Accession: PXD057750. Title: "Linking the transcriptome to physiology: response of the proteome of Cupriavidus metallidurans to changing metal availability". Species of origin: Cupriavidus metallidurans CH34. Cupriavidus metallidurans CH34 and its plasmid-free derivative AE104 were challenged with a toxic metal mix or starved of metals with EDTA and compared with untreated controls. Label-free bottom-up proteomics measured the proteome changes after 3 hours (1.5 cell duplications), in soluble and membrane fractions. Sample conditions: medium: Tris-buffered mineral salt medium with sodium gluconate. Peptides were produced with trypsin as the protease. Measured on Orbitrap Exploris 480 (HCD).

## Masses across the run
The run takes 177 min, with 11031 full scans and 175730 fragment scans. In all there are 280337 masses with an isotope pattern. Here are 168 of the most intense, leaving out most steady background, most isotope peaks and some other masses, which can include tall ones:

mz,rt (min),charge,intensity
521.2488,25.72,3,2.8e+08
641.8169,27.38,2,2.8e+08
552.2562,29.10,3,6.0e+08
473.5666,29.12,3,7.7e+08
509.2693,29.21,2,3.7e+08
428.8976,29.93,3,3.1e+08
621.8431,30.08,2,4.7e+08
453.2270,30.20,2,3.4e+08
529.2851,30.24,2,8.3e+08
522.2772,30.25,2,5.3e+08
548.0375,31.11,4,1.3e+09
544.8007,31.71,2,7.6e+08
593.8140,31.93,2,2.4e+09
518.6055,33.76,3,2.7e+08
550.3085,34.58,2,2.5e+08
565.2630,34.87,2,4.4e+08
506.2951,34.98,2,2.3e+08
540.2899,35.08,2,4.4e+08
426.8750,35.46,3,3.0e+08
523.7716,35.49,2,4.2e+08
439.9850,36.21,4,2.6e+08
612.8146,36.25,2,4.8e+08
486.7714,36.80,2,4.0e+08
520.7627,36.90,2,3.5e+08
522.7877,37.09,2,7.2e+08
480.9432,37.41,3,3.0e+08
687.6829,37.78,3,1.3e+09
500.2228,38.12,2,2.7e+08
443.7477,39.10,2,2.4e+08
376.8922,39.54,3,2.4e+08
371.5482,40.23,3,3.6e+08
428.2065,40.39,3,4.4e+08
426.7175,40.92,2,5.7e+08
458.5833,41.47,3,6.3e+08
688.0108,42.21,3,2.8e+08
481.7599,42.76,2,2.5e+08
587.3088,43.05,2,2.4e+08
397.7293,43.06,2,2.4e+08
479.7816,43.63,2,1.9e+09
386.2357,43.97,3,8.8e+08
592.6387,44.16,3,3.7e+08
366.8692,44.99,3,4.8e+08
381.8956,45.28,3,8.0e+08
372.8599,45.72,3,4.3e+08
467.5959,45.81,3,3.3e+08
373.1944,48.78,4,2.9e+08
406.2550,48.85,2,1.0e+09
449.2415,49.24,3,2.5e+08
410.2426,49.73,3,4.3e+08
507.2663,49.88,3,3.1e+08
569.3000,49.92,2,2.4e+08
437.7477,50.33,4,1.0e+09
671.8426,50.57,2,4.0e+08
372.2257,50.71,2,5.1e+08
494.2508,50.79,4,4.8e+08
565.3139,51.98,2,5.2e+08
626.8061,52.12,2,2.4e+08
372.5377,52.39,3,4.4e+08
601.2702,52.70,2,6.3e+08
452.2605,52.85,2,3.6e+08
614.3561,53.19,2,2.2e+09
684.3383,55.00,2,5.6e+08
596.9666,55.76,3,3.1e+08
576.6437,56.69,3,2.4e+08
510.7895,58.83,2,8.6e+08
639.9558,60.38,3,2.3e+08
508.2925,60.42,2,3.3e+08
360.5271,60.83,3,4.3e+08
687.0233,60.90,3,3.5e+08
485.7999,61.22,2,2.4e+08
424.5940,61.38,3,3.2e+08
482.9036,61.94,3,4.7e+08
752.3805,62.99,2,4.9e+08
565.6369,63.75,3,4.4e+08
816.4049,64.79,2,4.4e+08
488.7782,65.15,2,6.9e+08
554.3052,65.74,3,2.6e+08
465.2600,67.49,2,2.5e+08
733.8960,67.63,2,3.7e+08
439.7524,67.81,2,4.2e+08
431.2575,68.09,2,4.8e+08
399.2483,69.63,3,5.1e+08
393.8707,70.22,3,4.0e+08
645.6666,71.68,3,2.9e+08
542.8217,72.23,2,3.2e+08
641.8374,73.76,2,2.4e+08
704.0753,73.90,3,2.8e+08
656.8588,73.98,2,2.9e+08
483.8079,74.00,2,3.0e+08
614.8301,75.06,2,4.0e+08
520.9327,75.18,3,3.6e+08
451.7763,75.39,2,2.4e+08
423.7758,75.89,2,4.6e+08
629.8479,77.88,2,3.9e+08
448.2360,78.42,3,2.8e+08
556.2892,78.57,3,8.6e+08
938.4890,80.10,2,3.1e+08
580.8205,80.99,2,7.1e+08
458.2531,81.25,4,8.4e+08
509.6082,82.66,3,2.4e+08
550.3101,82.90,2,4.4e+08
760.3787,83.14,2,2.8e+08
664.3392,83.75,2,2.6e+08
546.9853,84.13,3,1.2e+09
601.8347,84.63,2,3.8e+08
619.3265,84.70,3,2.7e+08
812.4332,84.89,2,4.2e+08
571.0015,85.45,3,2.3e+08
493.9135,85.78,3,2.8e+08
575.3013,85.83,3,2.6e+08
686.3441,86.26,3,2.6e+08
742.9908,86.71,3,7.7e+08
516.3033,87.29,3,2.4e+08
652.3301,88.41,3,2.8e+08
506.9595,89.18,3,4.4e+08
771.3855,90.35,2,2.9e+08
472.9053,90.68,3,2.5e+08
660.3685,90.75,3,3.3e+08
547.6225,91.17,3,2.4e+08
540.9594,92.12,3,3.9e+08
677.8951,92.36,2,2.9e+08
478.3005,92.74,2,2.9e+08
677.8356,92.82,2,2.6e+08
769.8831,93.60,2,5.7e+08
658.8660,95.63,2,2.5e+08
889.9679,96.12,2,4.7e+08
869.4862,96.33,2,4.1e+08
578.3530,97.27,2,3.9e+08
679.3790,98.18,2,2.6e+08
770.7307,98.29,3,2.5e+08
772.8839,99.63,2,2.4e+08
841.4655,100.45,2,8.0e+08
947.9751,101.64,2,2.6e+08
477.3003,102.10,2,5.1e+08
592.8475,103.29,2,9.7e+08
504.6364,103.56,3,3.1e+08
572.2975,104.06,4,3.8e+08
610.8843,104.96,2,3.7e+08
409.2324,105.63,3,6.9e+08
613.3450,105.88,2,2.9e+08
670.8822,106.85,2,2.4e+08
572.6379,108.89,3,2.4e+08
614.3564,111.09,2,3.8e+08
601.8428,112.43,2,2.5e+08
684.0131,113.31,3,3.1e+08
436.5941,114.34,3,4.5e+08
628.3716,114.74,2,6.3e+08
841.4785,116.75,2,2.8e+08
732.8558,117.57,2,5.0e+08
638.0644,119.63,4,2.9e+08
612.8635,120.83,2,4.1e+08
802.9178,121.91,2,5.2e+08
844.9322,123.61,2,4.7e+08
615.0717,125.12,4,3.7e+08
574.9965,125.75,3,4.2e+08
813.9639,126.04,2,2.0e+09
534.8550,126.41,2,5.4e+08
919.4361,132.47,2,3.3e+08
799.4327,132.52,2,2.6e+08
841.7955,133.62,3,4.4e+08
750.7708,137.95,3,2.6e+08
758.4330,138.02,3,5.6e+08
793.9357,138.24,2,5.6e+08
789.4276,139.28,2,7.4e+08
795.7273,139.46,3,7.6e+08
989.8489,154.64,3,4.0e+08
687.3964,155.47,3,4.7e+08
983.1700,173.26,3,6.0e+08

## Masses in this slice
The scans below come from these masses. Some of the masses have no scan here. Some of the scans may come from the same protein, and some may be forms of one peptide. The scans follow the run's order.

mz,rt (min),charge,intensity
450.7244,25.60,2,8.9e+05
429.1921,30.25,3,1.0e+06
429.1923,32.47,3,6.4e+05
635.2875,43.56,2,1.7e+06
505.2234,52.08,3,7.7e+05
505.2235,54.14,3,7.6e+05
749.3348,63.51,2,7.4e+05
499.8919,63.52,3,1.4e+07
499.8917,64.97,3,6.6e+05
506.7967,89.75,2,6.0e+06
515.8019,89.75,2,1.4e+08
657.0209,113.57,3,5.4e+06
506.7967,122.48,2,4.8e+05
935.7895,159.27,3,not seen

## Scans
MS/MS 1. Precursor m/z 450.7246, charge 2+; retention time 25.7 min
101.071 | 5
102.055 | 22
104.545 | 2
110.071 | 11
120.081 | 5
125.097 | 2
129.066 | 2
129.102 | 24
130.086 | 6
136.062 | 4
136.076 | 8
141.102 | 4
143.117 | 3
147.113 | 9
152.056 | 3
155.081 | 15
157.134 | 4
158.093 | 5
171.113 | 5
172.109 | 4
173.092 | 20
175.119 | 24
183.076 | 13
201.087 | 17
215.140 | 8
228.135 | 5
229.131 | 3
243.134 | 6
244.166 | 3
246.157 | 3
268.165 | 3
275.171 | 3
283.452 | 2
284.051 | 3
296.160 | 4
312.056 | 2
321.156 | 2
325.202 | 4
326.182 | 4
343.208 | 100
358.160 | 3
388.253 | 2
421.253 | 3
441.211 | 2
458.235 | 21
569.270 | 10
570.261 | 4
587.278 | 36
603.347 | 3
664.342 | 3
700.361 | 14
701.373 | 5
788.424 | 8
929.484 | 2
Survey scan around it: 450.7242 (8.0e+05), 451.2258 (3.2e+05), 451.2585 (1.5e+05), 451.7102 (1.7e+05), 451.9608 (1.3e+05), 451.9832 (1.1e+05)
Sequences that fit:
- EALEDPAR (confidence 0.99)
Fragment ions:
102.06  a1+
158.09  y1-NH3+
173.09  a2+
175.12  y1+
183.08  b2-H2O+
201.09  b2+
215.14  internal LE-CO
229.13  y2-NH3+
243.13  internal LE
246.16  y2+
296.16  b3-H2O+
326.18  y3-NH3+
343.21  y3+
358.16  internal LED
441.21  y4-NH3+
458.24  y4+
569.27  y5-H2O+
587.28  y5+
700.36  y6+

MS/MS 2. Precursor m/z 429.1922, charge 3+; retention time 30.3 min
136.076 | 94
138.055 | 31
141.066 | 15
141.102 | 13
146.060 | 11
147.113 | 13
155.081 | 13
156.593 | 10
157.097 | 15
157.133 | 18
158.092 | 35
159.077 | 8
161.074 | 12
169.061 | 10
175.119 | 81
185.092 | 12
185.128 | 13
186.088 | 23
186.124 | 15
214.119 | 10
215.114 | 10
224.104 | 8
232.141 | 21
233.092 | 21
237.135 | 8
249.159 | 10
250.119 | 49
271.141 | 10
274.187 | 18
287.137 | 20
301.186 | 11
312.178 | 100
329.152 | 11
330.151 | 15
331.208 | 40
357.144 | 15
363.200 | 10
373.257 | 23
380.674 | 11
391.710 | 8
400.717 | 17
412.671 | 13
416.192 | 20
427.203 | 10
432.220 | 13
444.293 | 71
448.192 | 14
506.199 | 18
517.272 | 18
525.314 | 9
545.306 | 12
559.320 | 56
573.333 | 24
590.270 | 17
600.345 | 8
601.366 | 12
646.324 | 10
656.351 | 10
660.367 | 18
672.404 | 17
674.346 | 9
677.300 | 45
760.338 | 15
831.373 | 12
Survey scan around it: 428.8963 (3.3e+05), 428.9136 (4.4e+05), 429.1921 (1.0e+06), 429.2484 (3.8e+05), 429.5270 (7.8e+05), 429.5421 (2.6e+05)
Sequences that fit:
- NYLAM(ox)SYDHR (confidence 0.99)
Fragment ions:
136.08  immonium Y
156.59  y2++
158.09  y1-NH3+
175.12  y1+
250.12  a2+
312.18  y2+
330.15  y5-H2O++
363.20  a3+
380.67  y6-CH4SO++
412.67  y6++
416.19  y7-CH4SO++
427.20  y3+
448.19  y7++
590.27  y4+
677.30  y5+
760.34  y6-CH4SO+
831.37  y7-CH4SO+

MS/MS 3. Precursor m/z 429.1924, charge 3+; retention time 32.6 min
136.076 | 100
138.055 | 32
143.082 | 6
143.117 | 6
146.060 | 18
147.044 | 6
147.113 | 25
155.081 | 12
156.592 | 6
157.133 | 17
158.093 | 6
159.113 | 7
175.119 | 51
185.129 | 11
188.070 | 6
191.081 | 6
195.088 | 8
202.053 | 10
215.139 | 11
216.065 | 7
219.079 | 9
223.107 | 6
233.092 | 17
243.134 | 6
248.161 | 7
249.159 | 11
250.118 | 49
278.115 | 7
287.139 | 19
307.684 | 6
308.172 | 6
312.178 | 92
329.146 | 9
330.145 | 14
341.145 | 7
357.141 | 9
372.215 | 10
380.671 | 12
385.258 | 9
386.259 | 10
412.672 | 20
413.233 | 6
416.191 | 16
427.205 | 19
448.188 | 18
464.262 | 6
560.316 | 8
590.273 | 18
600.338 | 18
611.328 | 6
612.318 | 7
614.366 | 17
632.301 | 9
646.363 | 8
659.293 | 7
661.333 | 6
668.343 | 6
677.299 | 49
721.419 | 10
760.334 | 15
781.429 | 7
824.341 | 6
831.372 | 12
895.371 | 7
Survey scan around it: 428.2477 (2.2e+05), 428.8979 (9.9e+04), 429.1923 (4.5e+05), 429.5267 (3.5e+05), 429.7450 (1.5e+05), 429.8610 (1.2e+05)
The same precursor as scan 2, but 2 min later. Shared peaks include that scan's y1+, y2+, y2++, y3+, y4+, y5+, y6++ and y7++.
Sequences that fit:
- NYLAM(ox)SYDHR (confidence 0.99)
Fragment ions:
136.08  immonium Y
156.59  y2++
157.13  internal LA-CO
158.09  y1-NH3+
175.12  y1+
185.13  internal LA
219.08  internal AM(ox)
250.12  a2+
278.12  b2+
312.18  y2+
330.15  y5-H2O++
380.67  y6-CH4SO++
412.67  y6++
416.19  y7-CH4SO++
427.21  y3+
448.19  y7++
590.27  y4+
632.30  b6-CH4SO+
659.29  y5-H2O+
677.30  y5+
760.33  y6-CH4SO+
824.34  y6+
831.37  y7-CH4SO+
895.37  y7+

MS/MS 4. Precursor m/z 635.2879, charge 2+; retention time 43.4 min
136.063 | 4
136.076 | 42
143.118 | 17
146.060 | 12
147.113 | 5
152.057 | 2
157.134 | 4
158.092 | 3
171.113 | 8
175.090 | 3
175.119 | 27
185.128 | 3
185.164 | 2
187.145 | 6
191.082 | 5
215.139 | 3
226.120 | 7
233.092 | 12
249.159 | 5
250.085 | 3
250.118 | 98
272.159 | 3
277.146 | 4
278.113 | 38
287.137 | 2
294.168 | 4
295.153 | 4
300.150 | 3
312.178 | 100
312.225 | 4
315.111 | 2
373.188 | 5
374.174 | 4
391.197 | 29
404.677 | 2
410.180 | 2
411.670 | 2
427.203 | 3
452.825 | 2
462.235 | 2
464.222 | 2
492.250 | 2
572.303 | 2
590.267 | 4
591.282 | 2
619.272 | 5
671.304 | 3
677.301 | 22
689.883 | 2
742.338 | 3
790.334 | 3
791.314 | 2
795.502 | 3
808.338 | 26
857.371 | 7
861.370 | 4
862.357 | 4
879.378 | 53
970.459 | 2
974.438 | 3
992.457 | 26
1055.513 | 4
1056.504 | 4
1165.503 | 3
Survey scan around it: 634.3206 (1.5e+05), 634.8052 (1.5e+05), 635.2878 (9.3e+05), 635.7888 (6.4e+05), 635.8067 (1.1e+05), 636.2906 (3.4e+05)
Relative to scan 2, the neutral mass is about 15.99 Da lighter. Shared peaks include that scan's y1+, y2+, y3+, y4+ and y5+. Moved by the same mass, divided by the ion's charge: that scan's y6++ to 404.68.
Sequences that fit:
- NYLAMSYDHR (confidence 0.99)
Fragment ions:
136.08  immonium Y
157.13  internal LA-CO
158.09  y1-NH3+
175.12  y1+
185.13  internal LA
250.12  a2+
278.11  b2+
294.17  y2-H2O+
295.15  y2-NH3+
312.18  y2+
373.19  b3-H2O+
374.17  b3-NH3+
391.20  b3+
404.68  y6++
410.18  y3-NH3+
427.20  y3+
462.24  b4+
590.27  y4+
677.30  y5+
790.33  y6-H2O+
791.31  y6-NH3+
808.34  y6+
861.37  y7-H2O+
862.36  y7-NH3+
879.38  y7+
992.46  y8+

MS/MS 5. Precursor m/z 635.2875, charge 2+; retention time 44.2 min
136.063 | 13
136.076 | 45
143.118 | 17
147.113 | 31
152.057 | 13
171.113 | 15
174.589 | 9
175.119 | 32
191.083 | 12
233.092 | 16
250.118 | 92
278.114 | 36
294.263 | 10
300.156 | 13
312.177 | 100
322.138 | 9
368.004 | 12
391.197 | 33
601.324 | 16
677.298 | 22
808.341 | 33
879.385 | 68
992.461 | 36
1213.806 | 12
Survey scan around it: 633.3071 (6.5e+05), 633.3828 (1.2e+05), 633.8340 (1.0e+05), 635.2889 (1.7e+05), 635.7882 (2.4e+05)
Same precursor as scan 4. Recurring here: scan 4's b2+, b3+, y1+, y2+, y5+, y6+, y7+ and y8+.
Sequences that fit:
- NYLAMSYDHR (confidence 0.99)
Fragment ions:
136.08  immonium Y
175.12  y1+
250.12  a2+
278.11  b2+
312.18  y2+
391.20  b3+
677.30  y5+
808.34  y6+
879.39  y7+
992.46  y8+

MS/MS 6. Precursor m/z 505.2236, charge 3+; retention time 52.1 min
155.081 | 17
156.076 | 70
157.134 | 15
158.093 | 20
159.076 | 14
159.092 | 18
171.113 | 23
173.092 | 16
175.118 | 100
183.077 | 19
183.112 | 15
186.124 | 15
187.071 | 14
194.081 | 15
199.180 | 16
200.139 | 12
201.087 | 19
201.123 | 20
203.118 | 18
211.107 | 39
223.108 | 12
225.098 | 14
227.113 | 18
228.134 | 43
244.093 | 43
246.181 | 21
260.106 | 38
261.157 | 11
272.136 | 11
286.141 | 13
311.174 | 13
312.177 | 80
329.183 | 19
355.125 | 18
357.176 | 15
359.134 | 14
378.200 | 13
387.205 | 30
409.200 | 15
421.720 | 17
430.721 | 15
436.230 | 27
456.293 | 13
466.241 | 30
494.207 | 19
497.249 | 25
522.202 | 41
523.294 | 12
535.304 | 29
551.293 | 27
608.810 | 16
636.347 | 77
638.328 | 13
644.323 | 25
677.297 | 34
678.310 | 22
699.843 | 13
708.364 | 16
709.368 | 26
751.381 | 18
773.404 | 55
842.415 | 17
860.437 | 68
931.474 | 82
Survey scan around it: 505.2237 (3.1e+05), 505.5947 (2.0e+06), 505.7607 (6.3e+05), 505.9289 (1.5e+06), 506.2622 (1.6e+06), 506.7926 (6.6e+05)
Sequences that fit:
- PM(ox)NYLAMSYDHR (confidence 0.30)
Fragment ions:
158.09  y1-NH3+
175.12  y1+
312.18  y2+
359.13  b3+
409.20  y3-H2O+
494.21  a4+
522.20  b4+
677.30  y5+

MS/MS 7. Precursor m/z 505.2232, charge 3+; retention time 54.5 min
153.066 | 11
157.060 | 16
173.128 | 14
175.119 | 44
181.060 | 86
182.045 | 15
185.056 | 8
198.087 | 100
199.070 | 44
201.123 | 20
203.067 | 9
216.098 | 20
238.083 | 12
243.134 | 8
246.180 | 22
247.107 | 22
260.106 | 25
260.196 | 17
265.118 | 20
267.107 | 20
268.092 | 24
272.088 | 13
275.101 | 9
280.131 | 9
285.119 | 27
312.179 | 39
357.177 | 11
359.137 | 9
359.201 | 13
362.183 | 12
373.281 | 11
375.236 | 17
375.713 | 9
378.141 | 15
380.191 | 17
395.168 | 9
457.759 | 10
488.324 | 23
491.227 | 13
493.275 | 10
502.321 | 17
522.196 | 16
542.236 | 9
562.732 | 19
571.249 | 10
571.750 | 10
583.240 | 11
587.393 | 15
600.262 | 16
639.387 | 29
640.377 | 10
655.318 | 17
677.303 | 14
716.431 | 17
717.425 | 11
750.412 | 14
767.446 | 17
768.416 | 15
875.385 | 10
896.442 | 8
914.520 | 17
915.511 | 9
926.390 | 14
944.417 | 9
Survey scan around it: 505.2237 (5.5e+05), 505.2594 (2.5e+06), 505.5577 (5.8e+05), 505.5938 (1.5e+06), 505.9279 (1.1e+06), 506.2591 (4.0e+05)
Sequences that fit:
- PM(ox)NYLAMSYDHR (confidence 0.40)
Fragment ions:
175.12  y1+
312.18  y2+
359.14  b3+
522.20  b4+
677.30  y5+

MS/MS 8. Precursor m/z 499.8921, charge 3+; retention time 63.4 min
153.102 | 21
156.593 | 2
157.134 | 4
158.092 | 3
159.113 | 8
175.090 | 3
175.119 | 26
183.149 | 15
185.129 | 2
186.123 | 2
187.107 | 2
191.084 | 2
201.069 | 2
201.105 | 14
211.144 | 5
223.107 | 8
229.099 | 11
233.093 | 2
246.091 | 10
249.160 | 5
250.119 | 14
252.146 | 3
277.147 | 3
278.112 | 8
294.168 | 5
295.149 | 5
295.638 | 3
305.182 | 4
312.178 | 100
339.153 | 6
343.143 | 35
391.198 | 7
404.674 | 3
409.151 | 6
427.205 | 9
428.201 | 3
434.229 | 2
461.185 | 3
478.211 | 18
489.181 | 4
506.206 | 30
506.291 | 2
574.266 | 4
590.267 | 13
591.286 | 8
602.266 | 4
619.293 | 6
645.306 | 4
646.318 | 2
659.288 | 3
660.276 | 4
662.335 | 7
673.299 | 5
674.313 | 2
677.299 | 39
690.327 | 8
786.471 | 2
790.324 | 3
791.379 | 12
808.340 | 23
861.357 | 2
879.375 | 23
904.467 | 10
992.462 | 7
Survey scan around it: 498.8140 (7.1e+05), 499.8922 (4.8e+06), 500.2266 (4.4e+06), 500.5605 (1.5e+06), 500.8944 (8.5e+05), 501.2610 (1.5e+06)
Relative to scan 4, the neutral mass is about 228.09 Da heavier. The peaks in common include that scan's y2+, y3+, y4+, y5+, y6+, y6++, y7+ and y8+. Shifted by that mass: scan 4's b2+ to 506.21 (b4+ here), b3+ to 619.29 (b5+ here), b4+ to 690.33 (b6+ here).
Sequences that fit:
- PMNYLAMSYDHR (confidence 0.99)
Fragment ions:
156.59  y2++
157.13  internal LA-CO
158.09  y1-NH3+
175.12  y1+
185.13  internal LA
201.11  a2+
229.10  b2+
246.09  internal MN
250.12  internal NY-CO
278.11  internal NY
294.17  y2-H2O+
295.15  y2-NH3+
295.64  y4++
312.18  y2+
339.15  y5++
343.14  b3+
391.20  internal NYL
404.67  y6++
409.15  internal MNY
427.21  y3+
478.21  a4+
489.18  b4-NH3+
506.21  b4+
590.27  y4+
602.27  b5-NH3+
619.29  b5+
659.29  y5-H2O+
660.28  y5-NH3+
662.34  a6+
673.30  b6-NH3+
677.30  y5+
690.33  b6+
790.32  y6-H2O+
808.34  y6+
879.38  y7+
992.46  y8+

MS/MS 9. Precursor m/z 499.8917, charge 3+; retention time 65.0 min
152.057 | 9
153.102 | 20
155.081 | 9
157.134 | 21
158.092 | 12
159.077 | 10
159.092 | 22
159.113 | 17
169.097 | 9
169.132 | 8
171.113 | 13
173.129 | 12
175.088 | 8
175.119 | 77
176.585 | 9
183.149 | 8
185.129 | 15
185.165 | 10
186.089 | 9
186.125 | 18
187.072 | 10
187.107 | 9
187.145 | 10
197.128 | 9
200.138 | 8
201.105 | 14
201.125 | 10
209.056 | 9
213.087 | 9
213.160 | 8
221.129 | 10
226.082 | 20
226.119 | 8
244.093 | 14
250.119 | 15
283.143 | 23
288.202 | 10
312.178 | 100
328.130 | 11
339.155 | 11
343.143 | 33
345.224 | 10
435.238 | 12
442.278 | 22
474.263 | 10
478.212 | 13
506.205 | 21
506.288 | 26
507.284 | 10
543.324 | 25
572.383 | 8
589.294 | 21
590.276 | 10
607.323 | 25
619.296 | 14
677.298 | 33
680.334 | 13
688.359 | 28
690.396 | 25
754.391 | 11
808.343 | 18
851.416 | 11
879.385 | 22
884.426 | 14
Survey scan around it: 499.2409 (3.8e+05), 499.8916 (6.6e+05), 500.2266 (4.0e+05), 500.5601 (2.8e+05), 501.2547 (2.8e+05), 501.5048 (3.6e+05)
The same precursor as scan 8, but 2 min later. Recurring here: that scan's b5+, y1+, y2+, y4+, y5+, y5++, y6+ and y7+.
Sequences that fit:
- PMNYLAMSYDHR (confidence 0.99)
Fragment ions:
158.09  y1-NH3+
175.12  y1+
201.11  a2+
312.18  y2+
339.16  y5++
343.14  b3+
478.21  a4+
506.21  b4+
590.28  y4+
619.30  b5+
677.30  y5+
808.34  y6+
879.39  y7+

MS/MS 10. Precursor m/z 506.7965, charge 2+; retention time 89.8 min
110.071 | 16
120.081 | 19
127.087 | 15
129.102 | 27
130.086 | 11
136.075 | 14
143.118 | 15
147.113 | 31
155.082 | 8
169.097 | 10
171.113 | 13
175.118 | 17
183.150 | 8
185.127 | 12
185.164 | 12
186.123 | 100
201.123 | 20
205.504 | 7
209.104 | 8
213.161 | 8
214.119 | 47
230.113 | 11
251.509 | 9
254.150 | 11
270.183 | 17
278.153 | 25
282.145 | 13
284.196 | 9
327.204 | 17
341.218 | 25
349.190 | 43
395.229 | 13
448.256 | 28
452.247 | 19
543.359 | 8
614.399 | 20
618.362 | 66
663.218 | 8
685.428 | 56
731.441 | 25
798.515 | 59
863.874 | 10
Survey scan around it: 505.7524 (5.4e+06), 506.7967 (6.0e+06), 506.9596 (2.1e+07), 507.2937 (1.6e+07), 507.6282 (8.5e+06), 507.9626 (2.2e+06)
Sequences that fit:
- (pyro)-EAVLGLVAMK (confidence 0.75)
Fragment ions:
129.10  y1-H2O+
130.09  y1-NH3+
147.11  y1+
155.08  a2+
254.15  a3+
270.18  internal VLG
278.15  y2+
282.15  b3+
284.20  internal AVL
341.22  internal AVLG
349.19  y3+
395.23  b4+
448.26  y4+
452.25  b5+
618.36  y6+
731.44  y7+

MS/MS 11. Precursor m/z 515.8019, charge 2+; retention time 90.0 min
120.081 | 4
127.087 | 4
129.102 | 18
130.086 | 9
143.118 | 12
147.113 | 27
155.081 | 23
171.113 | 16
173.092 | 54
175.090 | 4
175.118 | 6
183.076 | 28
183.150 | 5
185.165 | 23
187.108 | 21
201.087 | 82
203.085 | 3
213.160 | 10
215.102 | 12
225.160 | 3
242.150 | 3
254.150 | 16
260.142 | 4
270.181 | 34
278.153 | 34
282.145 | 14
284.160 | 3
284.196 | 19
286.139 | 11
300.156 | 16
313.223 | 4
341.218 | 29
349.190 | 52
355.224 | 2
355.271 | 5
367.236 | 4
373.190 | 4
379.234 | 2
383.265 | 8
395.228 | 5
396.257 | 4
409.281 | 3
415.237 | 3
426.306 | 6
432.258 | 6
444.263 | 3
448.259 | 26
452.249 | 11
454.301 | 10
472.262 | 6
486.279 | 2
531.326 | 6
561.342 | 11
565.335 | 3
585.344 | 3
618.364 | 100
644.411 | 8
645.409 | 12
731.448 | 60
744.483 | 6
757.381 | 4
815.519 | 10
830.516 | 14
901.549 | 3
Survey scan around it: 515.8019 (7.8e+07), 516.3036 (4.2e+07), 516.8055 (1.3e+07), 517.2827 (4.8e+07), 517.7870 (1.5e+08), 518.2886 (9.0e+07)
Sequences that fit:
- EAVLGLVAMK (confidence 0.99)
Fragment ions:
129.10  y1-H2O+
130.09  y1-NH3+
143.12  internal AV-CO
147.11  y1+
171.11  internal AV
173.09  a2+
175.09  internal AM-CO
183.08  b2-H2O+
185.17  internal VL-CO
201.09  b2+
203.09  internal AM
213.16  internal VL
260.14  y2-H2O+
270.18  internal VLG
278.15  y2+
282.15  b3-H2O+
284.20  internal AVL
300.16  b3+
341.22  internal AVLG
349.19  y3+
383.27  internal VLGL
395.23  b4-H2O+
415.24  internal LVAM
448.26  y4+
452.25  b5-H2O+
561.34  y5+
565.34  b6-H2O+
618.36  y6+
731.45  y7+
830.52  y8+
901.55  y9+

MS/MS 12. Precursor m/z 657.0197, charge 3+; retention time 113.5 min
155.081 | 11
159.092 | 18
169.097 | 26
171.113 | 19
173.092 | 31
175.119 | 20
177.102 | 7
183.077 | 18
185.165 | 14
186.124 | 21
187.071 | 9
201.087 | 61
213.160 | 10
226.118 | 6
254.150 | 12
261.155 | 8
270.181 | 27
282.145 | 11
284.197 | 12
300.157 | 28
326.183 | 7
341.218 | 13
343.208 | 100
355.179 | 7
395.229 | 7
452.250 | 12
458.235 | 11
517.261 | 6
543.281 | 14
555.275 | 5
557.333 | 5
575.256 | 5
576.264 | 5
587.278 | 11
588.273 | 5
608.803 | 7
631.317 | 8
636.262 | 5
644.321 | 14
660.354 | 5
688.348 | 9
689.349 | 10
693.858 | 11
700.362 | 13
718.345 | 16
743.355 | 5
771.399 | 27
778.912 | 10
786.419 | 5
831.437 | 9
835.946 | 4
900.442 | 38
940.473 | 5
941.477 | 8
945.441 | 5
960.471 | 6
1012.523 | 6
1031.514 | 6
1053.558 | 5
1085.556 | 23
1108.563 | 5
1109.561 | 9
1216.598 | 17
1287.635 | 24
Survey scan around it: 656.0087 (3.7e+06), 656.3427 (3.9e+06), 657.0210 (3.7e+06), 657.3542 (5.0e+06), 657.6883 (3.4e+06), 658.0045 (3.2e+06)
Compared with scan 11, the neutral mass is about 938.45 Da heavier. Recurring here: that scan's b2+ and b3+. Shifted by that mass: that scan's y1+ to 1085.56 (y9+ here), y2+ to 1216.60 (y10+ here), y3+ to 1287.64 (y11+ here).
Sequences that fit:
- EAVLGLVAMK(cam)EALEDPAR (confidence 0.90)
Fragment ions:
169.10  internal PA
171.11  internal AV
173.09  a2+
175.12  y1+
183.08  b2-H2O+
185.17  internal VL-CO
201.09  b2+
213.16  internal VL
270.18  internal VLG
282.15  b3-H2O+
284.20  internal AVL
300.16  b3+
326.18  y3-NH3+
341.22  internal AVLG
343.21  y3+
395.23  b4-H2O+
452.25  b5-H2O+
458.24  y4+
543.28  y9++
587.28  y5+
608.80  y10++
644.32  y11++
693.86  y12++
700.36  y6+
771.40  y7+
778.91  y14++
900.44  y8+
1085.56  y9+
1216.60  y10+
1287.64  y11+

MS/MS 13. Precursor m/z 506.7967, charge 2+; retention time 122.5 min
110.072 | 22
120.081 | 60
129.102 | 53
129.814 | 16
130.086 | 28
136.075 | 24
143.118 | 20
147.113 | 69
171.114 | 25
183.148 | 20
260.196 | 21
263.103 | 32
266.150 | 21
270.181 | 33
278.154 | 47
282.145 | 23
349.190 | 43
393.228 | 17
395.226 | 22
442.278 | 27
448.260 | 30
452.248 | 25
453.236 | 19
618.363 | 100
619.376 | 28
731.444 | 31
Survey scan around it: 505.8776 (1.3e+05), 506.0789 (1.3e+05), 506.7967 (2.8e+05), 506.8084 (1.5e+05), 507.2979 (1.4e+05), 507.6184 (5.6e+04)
Compared with scan 11, the neutral mass is about 18.01 Da lighter. Recurring here: scan 11's y1+, y2+, y3+, y4+, y6+ and y7+. Shifted by that mass: that scan's b3+ to 282.15.
Sequences that fit:
- (pyro)-EAVLGLVAMK (confidence 0.75)
Fragment ions:
129.10  y1-H2O+
130.09  y1-NH3+
143.12  internal AV-CO
147.11  y1+
171.11  internal AV
270.18  internal VLG
278.15  y2+
282.15  b3+
349.19  y3+
395.23  b4+
448.26  y4+
452.25  b5+
618.36  y6+
731.44  y7+

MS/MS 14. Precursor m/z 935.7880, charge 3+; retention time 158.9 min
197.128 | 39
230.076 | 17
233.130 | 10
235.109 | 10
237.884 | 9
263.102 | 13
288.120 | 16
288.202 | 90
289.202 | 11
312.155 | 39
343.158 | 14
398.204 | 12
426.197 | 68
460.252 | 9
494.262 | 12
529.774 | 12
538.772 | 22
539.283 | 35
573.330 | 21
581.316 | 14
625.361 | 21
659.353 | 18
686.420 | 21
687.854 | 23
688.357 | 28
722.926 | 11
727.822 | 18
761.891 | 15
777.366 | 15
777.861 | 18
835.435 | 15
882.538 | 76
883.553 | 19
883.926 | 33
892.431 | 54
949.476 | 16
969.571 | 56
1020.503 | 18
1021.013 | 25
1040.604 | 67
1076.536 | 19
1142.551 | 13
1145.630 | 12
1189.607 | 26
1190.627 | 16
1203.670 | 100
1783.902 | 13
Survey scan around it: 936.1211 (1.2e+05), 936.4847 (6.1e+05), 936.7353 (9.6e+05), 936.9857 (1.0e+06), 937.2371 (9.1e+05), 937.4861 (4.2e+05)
Sequences that fit: unknown

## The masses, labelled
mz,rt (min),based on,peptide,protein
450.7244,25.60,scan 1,EALEDPAR,sucB
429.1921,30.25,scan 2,NYLAM(ox)SYDHR,sucB
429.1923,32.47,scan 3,NYLAM(ox)SYDHR,sucB
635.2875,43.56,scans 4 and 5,NYLAMSYDHR,sucB
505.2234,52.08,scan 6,PM(ox)NYLAMSYDHR (only a guess),"sucB, if the peptide is right"
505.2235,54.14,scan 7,PM(ox)NYLAMSYDHR (only a guess),"sucB, if the peptide is right"
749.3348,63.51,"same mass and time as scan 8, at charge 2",PMNYLAMSYDHR,sucB
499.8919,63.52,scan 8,PMNYLAMSYDHR,sucB
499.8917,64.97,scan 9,PMNYLAMSYDHR,sucB
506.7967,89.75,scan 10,(pyro)-EAVLGLVAMK (uncertain),"sucB, if the peptide is right"
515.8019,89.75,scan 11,EAVLGLVAMK,sucB
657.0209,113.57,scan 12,EAVLGLVAMK(cam)EALEDPAR,sucB
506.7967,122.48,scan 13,(pyro)-EAVLGLVAMK (uncertain),"sucB, if the peptide is right"
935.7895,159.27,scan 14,not assigned,-

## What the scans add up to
- Scans 1, 2, 3, 4, 5, 8, 9, 11 and 12: 5 peptides of Dihydrolipoyllysine-residue succinyltransferase component of 2-oxoglutarate dehydrogenase complex (sucB, Q1LLP8). These scans cover residues 380-391 and 397-414 of its 419 residues. Scans 6, 7, 10 and 13 may belong here too.